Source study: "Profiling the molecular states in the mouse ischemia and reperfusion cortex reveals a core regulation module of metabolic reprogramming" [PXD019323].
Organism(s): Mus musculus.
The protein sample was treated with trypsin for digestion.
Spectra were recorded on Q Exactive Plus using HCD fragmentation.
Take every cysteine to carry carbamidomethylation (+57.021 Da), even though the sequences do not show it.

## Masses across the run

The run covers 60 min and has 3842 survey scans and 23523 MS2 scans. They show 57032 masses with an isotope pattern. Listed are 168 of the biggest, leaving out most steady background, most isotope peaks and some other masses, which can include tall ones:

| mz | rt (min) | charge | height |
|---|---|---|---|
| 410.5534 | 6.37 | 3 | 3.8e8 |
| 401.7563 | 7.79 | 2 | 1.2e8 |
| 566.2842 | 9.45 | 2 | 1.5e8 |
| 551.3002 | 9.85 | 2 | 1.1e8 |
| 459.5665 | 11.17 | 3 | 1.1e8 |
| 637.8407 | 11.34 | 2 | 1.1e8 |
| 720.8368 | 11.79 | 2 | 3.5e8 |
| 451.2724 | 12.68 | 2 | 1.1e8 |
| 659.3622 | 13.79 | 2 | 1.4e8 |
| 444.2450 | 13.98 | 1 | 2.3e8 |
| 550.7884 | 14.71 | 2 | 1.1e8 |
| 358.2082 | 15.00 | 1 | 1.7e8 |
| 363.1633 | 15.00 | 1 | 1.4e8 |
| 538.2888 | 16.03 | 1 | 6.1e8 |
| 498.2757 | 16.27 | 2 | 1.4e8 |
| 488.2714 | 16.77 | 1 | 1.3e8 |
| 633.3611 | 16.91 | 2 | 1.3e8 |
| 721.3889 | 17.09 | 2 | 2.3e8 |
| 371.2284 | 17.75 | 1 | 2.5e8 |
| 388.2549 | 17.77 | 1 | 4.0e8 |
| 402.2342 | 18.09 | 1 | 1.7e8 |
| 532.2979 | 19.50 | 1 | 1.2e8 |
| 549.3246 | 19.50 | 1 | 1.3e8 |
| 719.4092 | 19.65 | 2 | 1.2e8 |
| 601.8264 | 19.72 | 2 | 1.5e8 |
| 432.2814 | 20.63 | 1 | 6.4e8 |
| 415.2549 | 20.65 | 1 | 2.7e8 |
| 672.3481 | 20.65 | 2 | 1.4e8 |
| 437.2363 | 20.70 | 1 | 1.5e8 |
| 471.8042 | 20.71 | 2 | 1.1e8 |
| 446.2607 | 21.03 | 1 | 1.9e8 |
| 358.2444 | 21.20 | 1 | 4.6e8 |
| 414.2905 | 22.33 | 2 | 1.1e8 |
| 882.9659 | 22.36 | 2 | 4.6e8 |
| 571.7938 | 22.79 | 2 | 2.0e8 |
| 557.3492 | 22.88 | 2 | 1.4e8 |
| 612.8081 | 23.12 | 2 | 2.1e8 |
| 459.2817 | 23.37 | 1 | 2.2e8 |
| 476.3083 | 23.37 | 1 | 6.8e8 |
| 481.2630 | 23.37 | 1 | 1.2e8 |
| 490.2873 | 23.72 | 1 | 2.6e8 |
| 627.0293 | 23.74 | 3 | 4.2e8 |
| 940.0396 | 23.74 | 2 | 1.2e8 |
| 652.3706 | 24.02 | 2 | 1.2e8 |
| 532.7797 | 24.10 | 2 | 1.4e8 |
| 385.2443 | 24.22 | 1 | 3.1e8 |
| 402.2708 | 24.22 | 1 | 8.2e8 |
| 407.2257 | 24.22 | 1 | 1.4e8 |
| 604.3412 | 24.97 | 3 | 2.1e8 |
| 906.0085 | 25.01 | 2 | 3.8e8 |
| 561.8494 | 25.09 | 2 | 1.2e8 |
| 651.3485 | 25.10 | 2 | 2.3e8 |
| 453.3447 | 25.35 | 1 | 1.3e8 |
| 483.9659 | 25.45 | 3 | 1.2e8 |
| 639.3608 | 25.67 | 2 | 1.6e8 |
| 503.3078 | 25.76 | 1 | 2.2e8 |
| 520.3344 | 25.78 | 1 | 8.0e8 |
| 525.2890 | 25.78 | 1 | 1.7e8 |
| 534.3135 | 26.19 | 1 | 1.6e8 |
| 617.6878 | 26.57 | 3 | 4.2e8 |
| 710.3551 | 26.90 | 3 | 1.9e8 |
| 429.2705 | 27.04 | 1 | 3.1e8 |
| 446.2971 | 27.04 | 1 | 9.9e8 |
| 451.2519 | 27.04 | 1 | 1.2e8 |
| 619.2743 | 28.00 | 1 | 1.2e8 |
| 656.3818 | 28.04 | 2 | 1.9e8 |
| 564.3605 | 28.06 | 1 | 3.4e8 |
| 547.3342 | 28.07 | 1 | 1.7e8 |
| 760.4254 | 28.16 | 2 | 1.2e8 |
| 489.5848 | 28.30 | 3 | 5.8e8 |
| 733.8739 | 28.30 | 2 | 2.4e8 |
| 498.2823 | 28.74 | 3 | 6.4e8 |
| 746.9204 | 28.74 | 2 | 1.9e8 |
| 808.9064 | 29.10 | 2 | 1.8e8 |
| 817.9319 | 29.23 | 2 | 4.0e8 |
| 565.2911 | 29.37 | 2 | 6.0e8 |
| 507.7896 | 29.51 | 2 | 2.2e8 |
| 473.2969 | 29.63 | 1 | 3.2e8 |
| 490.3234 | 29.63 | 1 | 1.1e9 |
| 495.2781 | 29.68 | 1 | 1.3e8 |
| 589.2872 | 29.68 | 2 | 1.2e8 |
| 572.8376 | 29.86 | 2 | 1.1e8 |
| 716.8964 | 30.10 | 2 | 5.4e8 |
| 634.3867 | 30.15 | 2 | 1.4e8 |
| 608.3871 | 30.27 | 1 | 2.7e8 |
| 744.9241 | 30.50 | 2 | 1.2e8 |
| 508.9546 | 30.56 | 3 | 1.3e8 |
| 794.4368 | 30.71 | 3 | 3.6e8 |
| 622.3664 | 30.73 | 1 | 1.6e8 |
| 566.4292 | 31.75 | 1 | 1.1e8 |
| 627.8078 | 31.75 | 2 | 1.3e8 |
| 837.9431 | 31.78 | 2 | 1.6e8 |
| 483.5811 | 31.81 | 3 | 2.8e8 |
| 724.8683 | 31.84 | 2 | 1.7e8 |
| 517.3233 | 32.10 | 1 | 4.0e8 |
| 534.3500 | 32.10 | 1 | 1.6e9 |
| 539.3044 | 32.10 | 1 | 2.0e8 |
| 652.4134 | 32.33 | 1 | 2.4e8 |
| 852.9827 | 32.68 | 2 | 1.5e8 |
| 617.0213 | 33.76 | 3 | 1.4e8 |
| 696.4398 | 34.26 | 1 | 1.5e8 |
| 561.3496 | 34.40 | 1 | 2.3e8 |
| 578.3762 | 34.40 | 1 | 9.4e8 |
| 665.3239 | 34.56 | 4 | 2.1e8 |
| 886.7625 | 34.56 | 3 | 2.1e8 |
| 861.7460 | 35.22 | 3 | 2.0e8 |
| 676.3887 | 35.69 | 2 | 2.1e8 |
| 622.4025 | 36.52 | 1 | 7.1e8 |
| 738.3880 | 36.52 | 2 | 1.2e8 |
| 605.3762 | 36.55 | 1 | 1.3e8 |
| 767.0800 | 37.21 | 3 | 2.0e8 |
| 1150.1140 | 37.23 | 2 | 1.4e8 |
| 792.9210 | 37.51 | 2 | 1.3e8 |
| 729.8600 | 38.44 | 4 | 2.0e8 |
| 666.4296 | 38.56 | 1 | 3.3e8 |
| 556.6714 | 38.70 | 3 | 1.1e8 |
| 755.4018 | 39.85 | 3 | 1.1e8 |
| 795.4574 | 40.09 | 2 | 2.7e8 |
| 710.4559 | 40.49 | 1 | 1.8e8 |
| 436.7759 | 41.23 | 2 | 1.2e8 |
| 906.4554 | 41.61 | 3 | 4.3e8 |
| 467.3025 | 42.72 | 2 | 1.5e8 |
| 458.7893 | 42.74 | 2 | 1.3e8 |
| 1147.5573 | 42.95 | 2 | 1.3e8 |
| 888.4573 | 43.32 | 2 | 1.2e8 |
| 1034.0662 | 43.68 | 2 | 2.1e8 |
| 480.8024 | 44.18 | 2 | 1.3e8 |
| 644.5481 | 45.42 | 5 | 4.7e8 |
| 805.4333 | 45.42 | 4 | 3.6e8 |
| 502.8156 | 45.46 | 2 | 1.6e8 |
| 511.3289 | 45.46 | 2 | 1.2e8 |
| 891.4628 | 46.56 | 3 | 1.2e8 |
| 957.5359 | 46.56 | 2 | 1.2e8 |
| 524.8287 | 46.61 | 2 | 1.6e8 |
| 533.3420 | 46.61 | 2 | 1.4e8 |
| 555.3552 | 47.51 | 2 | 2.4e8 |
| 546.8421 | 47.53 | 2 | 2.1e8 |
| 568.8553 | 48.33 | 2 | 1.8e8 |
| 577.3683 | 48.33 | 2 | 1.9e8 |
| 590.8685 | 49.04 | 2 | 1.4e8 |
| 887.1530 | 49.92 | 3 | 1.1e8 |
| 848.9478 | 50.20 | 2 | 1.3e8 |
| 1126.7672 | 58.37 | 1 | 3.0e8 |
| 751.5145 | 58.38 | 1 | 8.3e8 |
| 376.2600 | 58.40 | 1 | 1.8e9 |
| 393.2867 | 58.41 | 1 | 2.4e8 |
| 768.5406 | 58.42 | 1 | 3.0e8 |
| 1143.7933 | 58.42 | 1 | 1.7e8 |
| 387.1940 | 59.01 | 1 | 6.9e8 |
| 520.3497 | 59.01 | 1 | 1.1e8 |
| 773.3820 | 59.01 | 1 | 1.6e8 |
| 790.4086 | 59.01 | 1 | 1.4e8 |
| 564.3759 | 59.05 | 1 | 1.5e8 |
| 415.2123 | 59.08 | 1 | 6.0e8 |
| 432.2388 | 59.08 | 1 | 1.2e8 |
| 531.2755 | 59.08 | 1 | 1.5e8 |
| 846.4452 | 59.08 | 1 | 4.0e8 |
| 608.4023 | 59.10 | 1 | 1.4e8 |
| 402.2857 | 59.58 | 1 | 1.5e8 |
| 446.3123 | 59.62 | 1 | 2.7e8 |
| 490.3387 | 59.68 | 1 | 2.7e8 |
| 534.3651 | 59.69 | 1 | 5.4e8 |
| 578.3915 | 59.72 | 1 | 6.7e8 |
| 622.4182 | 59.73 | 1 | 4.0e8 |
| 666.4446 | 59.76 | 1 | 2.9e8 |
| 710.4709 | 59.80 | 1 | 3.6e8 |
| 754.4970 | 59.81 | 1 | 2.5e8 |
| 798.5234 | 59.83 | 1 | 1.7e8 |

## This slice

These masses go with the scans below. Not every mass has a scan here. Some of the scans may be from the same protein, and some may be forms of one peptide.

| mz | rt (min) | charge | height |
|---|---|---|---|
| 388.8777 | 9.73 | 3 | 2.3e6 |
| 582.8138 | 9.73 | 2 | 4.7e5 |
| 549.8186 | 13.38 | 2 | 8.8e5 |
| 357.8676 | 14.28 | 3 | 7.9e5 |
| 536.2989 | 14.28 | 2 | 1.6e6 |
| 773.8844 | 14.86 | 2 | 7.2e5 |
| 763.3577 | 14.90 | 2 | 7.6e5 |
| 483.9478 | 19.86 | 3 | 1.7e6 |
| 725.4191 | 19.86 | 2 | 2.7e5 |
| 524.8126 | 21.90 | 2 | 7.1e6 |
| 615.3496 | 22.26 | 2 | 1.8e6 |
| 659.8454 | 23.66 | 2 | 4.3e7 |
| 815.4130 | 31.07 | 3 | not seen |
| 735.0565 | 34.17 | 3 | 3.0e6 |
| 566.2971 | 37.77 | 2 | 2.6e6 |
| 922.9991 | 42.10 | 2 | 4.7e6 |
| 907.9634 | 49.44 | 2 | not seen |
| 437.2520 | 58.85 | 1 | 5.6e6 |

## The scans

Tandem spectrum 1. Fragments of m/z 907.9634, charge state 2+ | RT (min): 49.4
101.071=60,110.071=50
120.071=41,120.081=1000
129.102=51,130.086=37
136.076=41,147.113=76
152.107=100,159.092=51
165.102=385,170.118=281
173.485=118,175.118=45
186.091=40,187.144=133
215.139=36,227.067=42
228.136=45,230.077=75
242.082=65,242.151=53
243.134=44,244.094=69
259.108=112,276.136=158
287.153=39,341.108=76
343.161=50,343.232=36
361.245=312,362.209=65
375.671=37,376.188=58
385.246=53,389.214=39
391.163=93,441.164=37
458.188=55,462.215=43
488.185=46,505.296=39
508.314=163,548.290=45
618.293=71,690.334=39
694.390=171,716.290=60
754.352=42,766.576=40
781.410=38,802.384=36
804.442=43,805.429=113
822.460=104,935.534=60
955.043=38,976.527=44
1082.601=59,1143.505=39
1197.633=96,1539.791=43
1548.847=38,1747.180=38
Annotation:
ion	m/z
y1	147.11
y2	361.25
y3	508.31
y4	694.39
y5	822.46
y6	935.53
y7	1082.60
y8	1197.63
y11	1539.79
b2	276.14
b3	391.16
b5	618.29
y1-H2O	129.10
y1-NH3	130.09
y2-H2O	343.23
y5-NH3	805.43
b2-NH3	259.11
b4-NH3	488.19
b6-NH3	716.29
NL internal	228.14
DN internal	230.08
IQ internal	242.15
QD internal	244.09
DNL internal	343.16
FK[hydroxyisobutyryl] internal	362.21
LDF internal	376.19
DNLD internal	458.19
QWF internal	462.22
WFK[hydroxyisobutyryl] internal	548.29
Q immonium	101.07
F immonium	120.08
W immonium	159.09
Candidate: FQDNLDFIQWFK[hydroxyisobutyryl]K
Confidence: 0.90

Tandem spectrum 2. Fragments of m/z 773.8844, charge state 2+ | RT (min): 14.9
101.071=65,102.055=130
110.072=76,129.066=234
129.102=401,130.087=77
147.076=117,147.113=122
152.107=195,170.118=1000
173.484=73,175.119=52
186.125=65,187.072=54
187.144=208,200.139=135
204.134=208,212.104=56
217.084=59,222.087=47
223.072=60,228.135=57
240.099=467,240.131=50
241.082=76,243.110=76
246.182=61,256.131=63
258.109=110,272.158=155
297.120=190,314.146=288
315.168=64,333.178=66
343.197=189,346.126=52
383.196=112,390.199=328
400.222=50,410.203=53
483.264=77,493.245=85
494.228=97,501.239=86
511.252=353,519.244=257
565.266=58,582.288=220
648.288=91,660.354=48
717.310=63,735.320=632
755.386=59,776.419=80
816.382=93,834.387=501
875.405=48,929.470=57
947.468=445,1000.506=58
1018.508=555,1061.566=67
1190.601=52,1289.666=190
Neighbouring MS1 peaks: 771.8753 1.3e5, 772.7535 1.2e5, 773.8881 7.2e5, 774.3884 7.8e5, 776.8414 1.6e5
Annotation:
ion	m/z
y1	147.11
y2	204.13
y3	333.18
y4	390.20
y5	519.24
y6	648.29
y7	735.32
y8	834.39
y9	947.47
y10	1018.51
y12	1289.67
b2	258.11
y1-H2O	129.10
y1-NH3	130.09
y2-H2O	186.13
y3-H2O	315.17
y5-H2O	501.24
y7-H2O	717.31
y8-H2O	816.38
y9-H2O	929.47
y10-H2O	1000.51
b2-H2O	240.10
b2-NH3	241.08
b3-H2O	297.12
b4-H2O	511.25
b5-H2O	582.29
a1	102.06
EG internal	187.07
SE internal	217.08
GK[hydroxyisobutyryl]A internal	343.20
SEE internal	346.13
QGK[hydroxyisobutyryl] internal	400.22
Q immonium	101.07
Candidate: EQGK[hydroxyisobutyryl]ALVSEEGEGK
Confidence: 0.90

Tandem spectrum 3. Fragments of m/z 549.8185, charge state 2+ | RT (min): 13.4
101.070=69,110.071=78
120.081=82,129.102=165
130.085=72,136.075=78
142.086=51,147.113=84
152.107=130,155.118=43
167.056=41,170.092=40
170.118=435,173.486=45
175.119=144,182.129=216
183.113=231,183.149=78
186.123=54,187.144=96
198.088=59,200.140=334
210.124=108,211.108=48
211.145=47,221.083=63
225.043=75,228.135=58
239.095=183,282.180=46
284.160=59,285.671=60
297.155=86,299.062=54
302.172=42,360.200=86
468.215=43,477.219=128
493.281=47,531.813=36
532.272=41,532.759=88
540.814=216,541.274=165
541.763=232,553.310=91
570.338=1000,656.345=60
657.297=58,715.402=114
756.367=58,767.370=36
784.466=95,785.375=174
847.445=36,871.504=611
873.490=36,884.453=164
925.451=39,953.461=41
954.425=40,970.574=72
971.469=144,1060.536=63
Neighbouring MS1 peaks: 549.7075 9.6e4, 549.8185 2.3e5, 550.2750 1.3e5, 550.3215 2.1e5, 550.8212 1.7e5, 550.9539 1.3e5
Annotation:
ion	m/z
y1	175.12
y3	360.20
y5	570.34
y5²⁺	285.67
y6	784.47
y7	871.50
y8	970.57
b2	228.14
y5-NH3	553.31
b2-H2O	210.12
b2-NH3	211.11
b3-H2O	297.16
a1	101.07
a2	200.14
prec-H2O²⁺	540.81
PL-CO internal	183.15
PL internal	211.15
PLA internal	282.18
SK[hydroxyisobutyryl]-H2O internal	284.16
SK[hydroxyisobutyryl] internal	302.17
Candidate: QVSK[hydroxyisobutyryl]PLANR
Confidence: 0.90

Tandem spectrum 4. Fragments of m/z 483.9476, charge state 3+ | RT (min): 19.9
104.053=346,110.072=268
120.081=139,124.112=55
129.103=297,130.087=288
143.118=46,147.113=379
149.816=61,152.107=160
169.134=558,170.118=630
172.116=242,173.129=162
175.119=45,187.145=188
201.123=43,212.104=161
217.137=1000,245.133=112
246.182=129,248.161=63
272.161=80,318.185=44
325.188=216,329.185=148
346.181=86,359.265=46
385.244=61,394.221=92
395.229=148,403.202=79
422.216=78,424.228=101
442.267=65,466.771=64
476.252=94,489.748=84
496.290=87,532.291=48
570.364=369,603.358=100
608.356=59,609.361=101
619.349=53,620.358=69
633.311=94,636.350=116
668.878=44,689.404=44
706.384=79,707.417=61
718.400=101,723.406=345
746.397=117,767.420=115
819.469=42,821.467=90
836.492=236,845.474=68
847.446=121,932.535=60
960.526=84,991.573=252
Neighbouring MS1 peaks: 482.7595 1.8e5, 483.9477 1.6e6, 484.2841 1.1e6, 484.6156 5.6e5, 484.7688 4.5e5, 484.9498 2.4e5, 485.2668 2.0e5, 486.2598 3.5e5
Annotation:
ion	m/z
y1	147.11
y2	246.18
y3	359.27
y5	570.36
y6	707.42
y7	821.47
y9	991.57
y9²⁺	496.29
y10²⁺	603.36
y11²⁺	668.88
b2	245.13
y1-H2O	129.10
y1-NH3	130.09
a2	217.14
PNI internal	325.19
K[hydroxyisobutyryl]GL internal	385.24
MK[hydroxyisobutyryl]G internal	403.20
GLNH internal	422.22
M immonium	104.05
H immonium	110.07
Candidate: IMK[hydroxyisobutyryl]GLNHPNIVK
Confidence: 0.90

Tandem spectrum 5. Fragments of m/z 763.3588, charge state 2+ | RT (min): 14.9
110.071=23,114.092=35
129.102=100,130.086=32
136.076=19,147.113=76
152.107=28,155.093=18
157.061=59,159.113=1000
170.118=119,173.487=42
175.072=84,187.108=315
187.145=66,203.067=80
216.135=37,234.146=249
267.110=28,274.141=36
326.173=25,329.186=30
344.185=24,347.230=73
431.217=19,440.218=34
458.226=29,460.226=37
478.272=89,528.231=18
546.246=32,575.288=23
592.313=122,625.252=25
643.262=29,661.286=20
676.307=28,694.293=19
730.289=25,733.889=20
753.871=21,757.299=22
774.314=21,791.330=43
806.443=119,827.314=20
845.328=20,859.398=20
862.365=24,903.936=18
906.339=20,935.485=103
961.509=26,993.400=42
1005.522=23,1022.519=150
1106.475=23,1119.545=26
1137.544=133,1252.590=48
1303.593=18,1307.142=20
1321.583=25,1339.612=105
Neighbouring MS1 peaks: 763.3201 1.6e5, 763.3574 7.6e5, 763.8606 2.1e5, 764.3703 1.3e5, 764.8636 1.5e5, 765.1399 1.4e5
Annotation:
ion	m/z
y1	147.11
y2	234.15
y3	347.23
y4	478.27
y5	592.31
y6	806.44
y7	935.49
y8	1022.52
y9	1137.54
y10	1252.59
y11	1339.61
b2	187.11
b3	274.14
y1-H2O	129.10
y1-NH3	130.09
y2-H2O	216.14
y5-NH3	575.29
y9-H2O	1119.55
y11-H2O	1321.58
a2	159.11
SD-CO internal	175.07
SD internal	203.07
EK[hydroxyisobutyryl]-H2O internal	326.17
K[hydroxyisobutyryl]N internal	329.19
EK[hydroxyisobutyryl] internal	344.19
SEK[hydroxyisobutyryl] internal	431.22
EK[hydroxyisobutyryl]N-H2O internal	440.22
EK[hydroxyisobutyryl]N internal	458.23
K[hydroxyisobutyryl]NM internal	460.23
DSEK[hydroxyisobutyryl] internal	546.25
Candidate: SVSDDSEK[hydroxyisobutyryl]NMISK
Confidence: 0.90

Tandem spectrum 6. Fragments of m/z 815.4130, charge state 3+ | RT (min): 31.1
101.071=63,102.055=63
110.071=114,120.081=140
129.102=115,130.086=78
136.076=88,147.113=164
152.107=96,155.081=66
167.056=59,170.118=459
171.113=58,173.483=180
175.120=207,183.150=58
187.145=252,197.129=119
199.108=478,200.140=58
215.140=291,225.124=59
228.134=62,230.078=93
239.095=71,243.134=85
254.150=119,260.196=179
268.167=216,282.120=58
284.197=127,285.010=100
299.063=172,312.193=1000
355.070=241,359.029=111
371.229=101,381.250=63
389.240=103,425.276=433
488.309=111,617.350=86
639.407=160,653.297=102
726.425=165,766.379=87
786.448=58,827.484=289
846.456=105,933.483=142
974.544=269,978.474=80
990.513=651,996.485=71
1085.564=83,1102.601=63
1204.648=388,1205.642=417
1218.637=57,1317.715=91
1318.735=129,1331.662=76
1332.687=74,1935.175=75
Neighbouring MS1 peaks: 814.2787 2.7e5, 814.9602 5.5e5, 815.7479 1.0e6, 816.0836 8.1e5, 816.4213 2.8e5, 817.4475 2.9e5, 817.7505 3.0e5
Annotation:
ion	m/z
y1	175.12
y5	726.43
y6	827.48
y7	974.54
y8	1102.60
y10	1331.66
b2	243.13
b6	653.30
b7	766.38
y8-NH3	1085.56
b2-H2O	225.12
b9-H2O	996.49
a1	102.06
a2	215.14
SGH internal	282.12
Q immonium	101.07
H immonium	110.07
F immonium	120.08
Candidate: EIESGHIFTVNDQFTSK[hydroxyisobutyryl]LHR
Confidence: 0.40

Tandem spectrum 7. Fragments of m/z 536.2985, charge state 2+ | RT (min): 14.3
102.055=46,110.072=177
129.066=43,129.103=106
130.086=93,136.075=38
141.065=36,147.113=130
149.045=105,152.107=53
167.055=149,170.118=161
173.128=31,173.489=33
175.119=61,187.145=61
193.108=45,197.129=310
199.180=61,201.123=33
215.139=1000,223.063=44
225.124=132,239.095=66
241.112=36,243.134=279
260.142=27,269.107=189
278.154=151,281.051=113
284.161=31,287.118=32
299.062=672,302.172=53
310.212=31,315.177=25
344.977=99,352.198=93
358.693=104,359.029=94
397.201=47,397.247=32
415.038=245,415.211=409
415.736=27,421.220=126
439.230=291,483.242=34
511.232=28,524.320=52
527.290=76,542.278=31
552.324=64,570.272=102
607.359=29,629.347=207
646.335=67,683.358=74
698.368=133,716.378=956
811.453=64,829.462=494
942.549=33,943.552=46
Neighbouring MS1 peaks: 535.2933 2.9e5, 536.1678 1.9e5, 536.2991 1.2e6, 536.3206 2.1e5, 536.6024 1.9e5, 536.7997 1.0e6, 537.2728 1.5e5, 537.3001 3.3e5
Annotation:
ion	m/z
y1	147.11
y2	278.15
y3	415.21
y4	629.35
y4²⁺	315.18
y5	716.38
y5²⁺	358.69
y6	829.46
y7	942.55
b2	243.13
y1-H2O	129.10
y1-NH3	130.09
y2-H2O	260.14
y3-H2O	397.20
y5-H2O	698.37
y6-H2O	811.45
b2-H2O	225.12
a1	102.06
a2	215.14
prec-H2O²⁺	527.29
IS-CO internal	173.13
IS internal	201.12
HM-CO internal	241.11
HM internal	269.11
SK[hydroxyisobutyryl]-H2O internal	284.16
SK[hydroxyisobutyryl] internal	302.17
K[hydroxyisobutyryl]H internal	352.20
SK[hydroxyisobutyryl]H-H2O internal	421.22
SK[hydroxyisobutyryl]H internal	439.23
K[hydroxyisobutyryl]HM internal	483.24
SK[hydroxyisobutyryl]HM internal	570.27
H immonium	110.07
Candidate: ELISK[hydroxyisobutyryl]HMK
Confidence: 0.90

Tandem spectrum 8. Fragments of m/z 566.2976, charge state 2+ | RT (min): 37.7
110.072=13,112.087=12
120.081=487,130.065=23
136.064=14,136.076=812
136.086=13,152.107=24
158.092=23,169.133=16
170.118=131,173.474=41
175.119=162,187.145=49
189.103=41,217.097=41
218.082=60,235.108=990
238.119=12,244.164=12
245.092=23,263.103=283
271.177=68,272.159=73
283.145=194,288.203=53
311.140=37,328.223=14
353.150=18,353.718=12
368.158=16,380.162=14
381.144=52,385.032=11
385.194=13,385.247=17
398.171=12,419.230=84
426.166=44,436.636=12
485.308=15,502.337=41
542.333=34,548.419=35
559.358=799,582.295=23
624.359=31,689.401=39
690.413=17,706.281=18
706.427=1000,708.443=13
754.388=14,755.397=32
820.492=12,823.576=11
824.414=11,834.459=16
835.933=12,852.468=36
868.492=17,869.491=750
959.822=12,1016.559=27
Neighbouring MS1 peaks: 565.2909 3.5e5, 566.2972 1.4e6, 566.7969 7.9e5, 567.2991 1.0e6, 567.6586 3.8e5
Annotation:
ion	m/z
y1	175.12
y2	288.20
y3	502.34
y4	559.36
y5	706.43
y5²⁺	353.72
y6	869.49
y7	1016.56
b2	263.10
b3	426.17
y1-NH3	158.09
y2-NH3	271.18
y3-NH3	485.31
y4-NH3	542.33
y5-NH3	689.40
y6-NH3	852.47
b2-H2O	245.09
a2	235.11
a3	398.17
GK[hydroxyisobutyryl]-CO internal	244.16
GK[hydroxyisobutyryl] internal	272.16
FY-CO internal	283.15
FY internal	311.14
K[hydroxyisobutyryl]L internal	328.22
GK[hydroxyisobutyryl]L internal	385.25
FGK[hydroxyisobutyryl] internal	419.23
YFGK[hydroxyisobutyryl] internal	582.30
R-NH3 immonium	112.09
F immonium	120.08
Y immonium	136.08
Candidate: DFYFGK[hydroxyisobutyryl]LR
Confidence: 0.90

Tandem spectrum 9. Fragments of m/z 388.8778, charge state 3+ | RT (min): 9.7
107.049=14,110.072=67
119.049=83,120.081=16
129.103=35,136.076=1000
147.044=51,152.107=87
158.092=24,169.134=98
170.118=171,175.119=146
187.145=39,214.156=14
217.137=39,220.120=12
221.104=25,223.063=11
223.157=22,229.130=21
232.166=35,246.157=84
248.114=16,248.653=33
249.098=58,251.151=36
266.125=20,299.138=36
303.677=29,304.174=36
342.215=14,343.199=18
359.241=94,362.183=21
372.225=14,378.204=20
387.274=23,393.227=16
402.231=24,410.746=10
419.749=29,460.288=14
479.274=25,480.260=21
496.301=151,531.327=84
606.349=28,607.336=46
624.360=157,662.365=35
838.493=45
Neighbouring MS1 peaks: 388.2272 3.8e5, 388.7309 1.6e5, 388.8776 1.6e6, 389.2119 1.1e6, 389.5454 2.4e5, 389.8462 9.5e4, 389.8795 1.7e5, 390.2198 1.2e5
Annotation:
ion	m/z
y1	175.12
y2	246.16
y3	359.24
y4	496.30
y4²⁺	248.65
y5	624.36
y6	838.49
y6²⁺	419.75
y1-NH3	158.09
y2-NH3	229.13
y3-NH3	342.22
y4-NH3	479.27
y5-NH3	607.34
y5-NH3²⁺	304.17
a2	299.14
HL-CO internal	223.16
HL internal	251.15
QH internal	266.13
K[hydroxyisobutyryl]Q internal	343.20
YK[hydroxyisobutyryl] internal	378.20
K[hydroxyisobutyryl]QH internal	480.26
H immonium	110.07
Y immonium	136.08
Candidate: YYK[hydroxyisobutyryl]QHLAR
Confidence: 0.90

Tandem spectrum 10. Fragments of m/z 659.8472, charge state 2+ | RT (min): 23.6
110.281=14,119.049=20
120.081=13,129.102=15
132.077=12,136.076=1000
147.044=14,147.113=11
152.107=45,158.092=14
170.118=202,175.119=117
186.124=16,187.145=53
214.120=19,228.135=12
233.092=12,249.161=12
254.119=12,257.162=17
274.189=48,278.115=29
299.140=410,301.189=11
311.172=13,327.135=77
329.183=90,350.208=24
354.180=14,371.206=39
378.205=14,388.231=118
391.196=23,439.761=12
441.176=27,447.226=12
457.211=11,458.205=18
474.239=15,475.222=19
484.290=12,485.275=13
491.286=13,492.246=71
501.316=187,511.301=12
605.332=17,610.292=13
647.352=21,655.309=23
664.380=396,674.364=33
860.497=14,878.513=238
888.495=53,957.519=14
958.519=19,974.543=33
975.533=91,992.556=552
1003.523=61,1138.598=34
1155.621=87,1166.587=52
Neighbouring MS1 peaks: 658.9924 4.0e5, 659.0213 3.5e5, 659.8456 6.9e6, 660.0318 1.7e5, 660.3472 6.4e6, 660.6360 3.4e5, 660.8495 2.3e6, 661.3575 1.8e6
Annotation:
ion	m/z
y1	175.12
y2	274.19
y3	388.23
y4	501.32
y5	664.38
y6	878.51
y6²⁺	439.76
y7	992.56
y8	1155.62
b2	327.14
b3	441.18
b4	655.31
y1-NH3	158.09
y2-NH3	257.16
y3-NH3	371.21
y4-NH3	484.29
y5-NH3	647.35
y7-NH3	975.53
y8-NH3	1138.60
a2	299.14
NV-CO internal	186.12
NV internal	214.12
IN internal	228.14
YN internal	278.12
NK[hydroxyisobutyryl]-CO internal	301.19
NK[hydroxyisobutyryl] internal	329.18
K[hydroxyisobutyryl]Y-CO internal	350.21
K[hydroxyisobutyryl]Y internal	378.21
YIN internal	391.20
K[hydroxyisobutyryl]YI internal	491.29
YNK[hydroxyisobutyryl] internal	492.25
NK[hydroxyisobutyryl]YI internal	605.33
Y immonium	136.08
Candidate: YYNK[hydroxyisobutyryl]YINVR
Confidence: 0.90

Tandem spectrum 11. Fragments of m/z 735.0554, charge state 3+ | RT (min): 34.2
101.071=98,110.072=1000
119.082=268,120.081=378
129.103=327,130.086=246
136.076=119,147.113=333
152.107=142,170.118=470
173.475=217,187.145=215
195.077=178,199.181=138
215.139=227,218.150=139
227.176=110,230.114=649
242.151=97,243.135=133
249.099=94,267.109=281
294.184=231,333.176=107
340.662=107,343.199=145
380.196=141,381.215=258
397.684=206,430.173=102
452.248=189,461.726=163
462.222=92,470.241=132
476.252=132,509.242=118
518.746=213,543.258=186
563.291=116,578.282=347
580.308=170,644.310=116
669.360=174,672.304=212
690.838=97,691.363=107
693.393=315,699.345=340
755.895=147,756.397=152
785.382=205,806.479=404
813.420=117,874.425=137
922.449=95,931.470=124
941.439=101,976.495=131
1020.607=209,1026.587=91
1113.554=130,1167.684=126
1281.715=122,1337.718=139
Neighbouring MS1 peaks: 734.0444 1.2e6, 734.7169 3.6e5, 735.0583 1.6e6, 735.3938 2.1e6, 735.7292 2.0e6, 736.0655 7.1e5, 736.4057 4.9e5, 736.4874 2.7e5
Annotation:
ion	m/z
y1	147.11
y2	294.18
y3	381.22
y4	452.25
y5	580.31
y6	693.39
y7	806.48
y8	1020.61
y9	1167.68
y10	1281.72
b2	243.14
b3	380.20
b4	509.24
b5	672.30
b6	785.38
b7	922.45
b7²⁺	461.73
b8²⁺	518.75
b10²⁺	699.35
b11²⁺	755.90
y1-H2O	129.10
y1-NH3	130.09
y5-NH3	563.29
b10-NH3²⁺	690.84
a2	215.14
a5	644.31
LL-CO internal	199.18
LL internal	227.18
LQ internal	242.15
EH-H2O internal	249.10
EH internal	267.11
HEY internal	430.17
NFK[hydroxyisobutyryl] internal	476.25
HEYI internal	543.26
Q immonium	101.07
H immonium	110.07
F immonium	120.08
Y immonium	136.08
b11²⁺ 13C	756.40
Candidate: LEHEYIHNFK[hydroxyisobutyryl]LLQASFK
Confidence: 0.90

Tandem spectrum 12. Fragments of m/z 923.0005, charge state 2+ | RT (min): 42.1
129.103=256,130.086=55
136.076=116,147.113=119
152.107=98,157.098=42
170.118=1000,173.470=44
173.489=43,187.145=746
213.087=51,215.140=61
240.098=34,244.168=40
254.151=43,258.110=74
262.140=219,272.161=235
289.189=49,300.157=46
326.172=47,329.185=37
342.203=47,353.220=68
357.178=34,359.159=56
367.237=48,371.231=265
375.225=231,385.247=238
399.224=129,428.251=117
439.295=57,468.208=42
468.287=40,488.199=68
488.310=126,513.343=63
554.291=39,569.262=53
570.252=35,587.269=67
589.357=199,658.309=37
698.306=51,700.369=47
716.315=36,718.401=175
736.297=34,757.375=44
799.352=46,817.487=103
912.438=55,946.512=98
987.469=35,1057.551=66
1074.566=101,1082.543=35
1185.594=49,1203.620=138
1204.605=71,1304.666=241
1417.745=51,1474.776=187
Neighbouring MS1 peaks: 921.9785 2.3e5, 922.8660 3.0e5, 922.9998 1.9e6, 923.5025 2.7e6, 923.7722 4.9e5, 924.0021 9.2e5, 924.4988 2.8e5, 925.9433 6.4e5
Annotation:
ion	m/z
y1	147.11
y2	262.14
y3	375.23
y4	488.31
y5	589.36
y6	718.40
y8	946.51
y9	1074.57
y10	1203.62
y11	1304.67
y12	1417.75
y13	1474.78
b2	157.10
b3	371.23
b4	428.25
y1-NH3	130.09
y9-NH3	1057.55
y10-H2O	1185.59
y12-H2O²⁺	700.37
b3-H2O	353.22
a2	129.10
GLT-H2O internal	254.15
GLT internal	272.16
ILD internal	342.20
QEV internal	357.18
TEQ internal	359.16
K[hydroxyisobutyryl]GL internal	385.25
TEQE internal	488.20
Candidate: GVK[hydroxyisobutyryl]GLTEQEVETILDK
Confidence: 0.90

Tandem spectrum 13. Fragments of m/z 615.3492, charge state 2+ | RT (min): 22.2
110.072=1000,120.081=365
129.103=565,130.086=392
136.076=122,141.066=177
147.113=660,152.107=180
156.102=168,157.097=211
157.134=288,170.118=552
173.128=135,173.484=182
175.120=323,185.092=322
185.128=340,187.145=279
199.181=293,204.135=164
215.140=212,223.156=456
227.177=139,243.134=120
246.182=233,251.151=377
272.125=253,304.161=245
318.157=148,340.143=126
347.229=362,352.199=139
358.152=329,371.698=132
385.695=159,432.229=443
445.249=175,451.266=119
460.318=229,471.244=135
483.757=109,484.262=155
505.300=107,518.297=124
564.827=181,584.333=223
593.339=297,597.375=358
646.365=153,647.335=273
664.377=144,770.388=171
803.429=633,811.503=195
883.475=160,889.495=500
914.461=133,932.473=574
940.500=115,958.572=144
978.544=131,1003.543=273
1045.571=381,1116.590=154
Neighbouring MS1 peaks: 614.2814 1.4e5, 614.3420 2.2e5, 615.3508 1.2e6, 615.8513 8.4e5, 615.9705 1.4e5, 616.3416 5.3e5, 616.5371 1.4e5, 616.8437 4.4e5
Annotation:
ion	m/z
y1	175.12
y2	304.16
y3	518.30
y4	647.34
y6	803.43
y7	932.47
y8	1045.57
y9	1116.59
b2	185.13
y7-H2O	914.46
a2	157.13
Candidate: LALEGVEK[hydroxyisobutyryl]ER
Confidence: 0.90

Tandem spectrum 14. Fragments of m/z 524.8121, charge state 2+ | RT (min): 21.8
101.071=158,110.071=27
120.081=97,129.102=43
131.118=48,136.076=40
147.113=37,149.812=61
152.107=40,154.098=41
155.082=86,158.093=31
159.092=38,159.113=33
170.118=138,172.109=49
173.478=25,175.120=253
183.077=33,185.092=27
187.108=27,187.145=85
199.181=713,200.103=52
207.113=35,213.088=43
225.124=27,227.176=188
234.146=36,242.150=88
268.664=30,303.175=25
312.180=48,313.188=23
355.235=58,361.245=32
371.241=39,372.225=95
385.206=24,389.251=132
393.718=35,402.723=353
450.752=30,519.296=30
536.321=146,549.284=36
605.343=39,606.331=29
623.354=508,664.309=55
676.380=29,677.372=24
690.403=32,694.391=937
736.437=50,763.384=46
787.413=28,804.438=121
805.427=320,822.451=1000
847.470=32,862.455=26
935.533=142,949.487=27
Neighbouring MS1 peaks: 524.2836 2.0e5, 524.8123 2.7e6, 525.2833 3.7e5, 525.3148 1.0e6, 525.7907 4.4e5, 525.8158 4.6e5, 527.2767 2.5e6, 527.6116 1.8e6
Annotation:
ion	m/z
y1	175.12
y2	389.25
y3	536.32
y4	623.35
y4²⁺	312.18
y5	694.39
y6	822.45
y7	935.53
b2	227.18
b3	355.24
y1-NH3	158.09
y2-H2O	371.24
y2-NH3	372.23
y3-NH3	519.30
y4-H2O	605.34
y4-NH3	606.33
y4-H2O²⁺	303.18
y5-H2O	676.38
y6-H2O	804.44
y6-NH3	805.43
y6-H2O²⁺	402.72
a2	199.18
QA-CO internal	172.11
QA internal	200.10
LQ internal	242.15
LQA internal	313.19
Q immonium	101.07
F immonium	120.08
Candidate: LLQASFK[hydroxyisobutyryl]R
Confidence: 0.90

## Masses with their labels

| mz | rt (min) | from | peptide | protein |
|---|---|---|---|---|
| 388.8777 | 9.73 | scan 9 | YYK[hydroxyisobutyryl]QHLAR | Cul3 |
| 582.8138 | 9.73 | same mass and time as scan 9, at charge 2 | YYK[hydroxyisobutyryl]QHLAR | Cul3 |
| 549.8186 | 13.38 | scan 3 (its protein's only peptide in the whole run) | QVSK[hydroxyisobutyryl]PLANR | Opa3 (rests on one peptide) |
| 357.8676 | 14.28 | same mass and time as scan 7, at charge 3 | ELISK[hydroxyisobutyryl]HMK | Cul3 |
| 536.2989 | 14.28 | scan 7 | ELISK[hydroxyisobutyryl]HMK | Cul3 |
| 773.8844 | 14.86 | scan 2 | EQGK[hydroxyisobutyryl]ALVSEEGEGK | Cul3 |
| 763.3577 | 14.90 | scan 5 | SVSDDSEK[hydroxyisobutyryl]NMISK | Cul3 |
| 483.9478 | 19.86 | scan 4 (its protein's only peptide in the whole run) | IMK[hydroxyisobutyryl]GLNHPNIVK | Mark4 (rests on one peptide) |
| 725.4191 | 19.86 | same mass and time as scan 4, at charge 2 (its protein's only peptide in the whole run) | IMK[hydroxyisobutyryl]GLNHPNIVK | Mark4 (rests on one peptide) |
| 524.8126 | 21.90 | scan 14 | LLQASFK[hydroxyisobutyryl]R | Mapre2 |
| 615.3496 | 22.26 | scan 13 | LALEGVEK[hydroxyisobutyryl]ER | Mapre2 |
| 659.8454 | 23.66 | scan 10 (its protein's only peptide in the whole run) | YYNK[hydroxyisobutyryl]YINVR | Atp5mf (rests on one peptide) |
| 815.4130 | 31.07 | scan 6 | EIESGHIFTVNDQFTSK[hydroxyisobutyryl]LHR (only a guess) | Cul3, if the peptide is right |
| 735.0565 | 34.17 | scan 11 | LEHEYIHNFK[hydroxyisobutyryl]LLQASFK | Mapre2 |
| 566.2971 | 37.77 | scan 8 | DFYFGK[hydroxyisobutyryl]LR | Mapre2 (or a close relative) |
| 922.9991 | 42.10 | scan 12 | GVK[hydroxyisobutyryl]GLTEQEVETILDK | Cul3 |
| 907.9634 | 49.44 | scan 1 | FQDNLDFIQWFK[hydroxyisobutyryl]K | Mapre2 |
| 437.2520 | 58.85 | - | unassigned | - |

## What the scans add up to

- Scans 1, 8, 11, 13 and 14: 5 peptides of Microtubule-associated protein RP/EB family member 2 (Mapre2, Q8R001). These scans cover residues 109-126, 143-155 and 255-272 of its 326 residues. 1 of the peptides could also come from a close relative.
- Scans 2, 5, 7, 9 and 12: 5 peptides of Cullin-3 (Cul3, Q9JLV5). These scans cover residues 267-274, 323-336, 399-414, 431-438 and 445-457 of its 768 residues. Scan 6 may belong here too.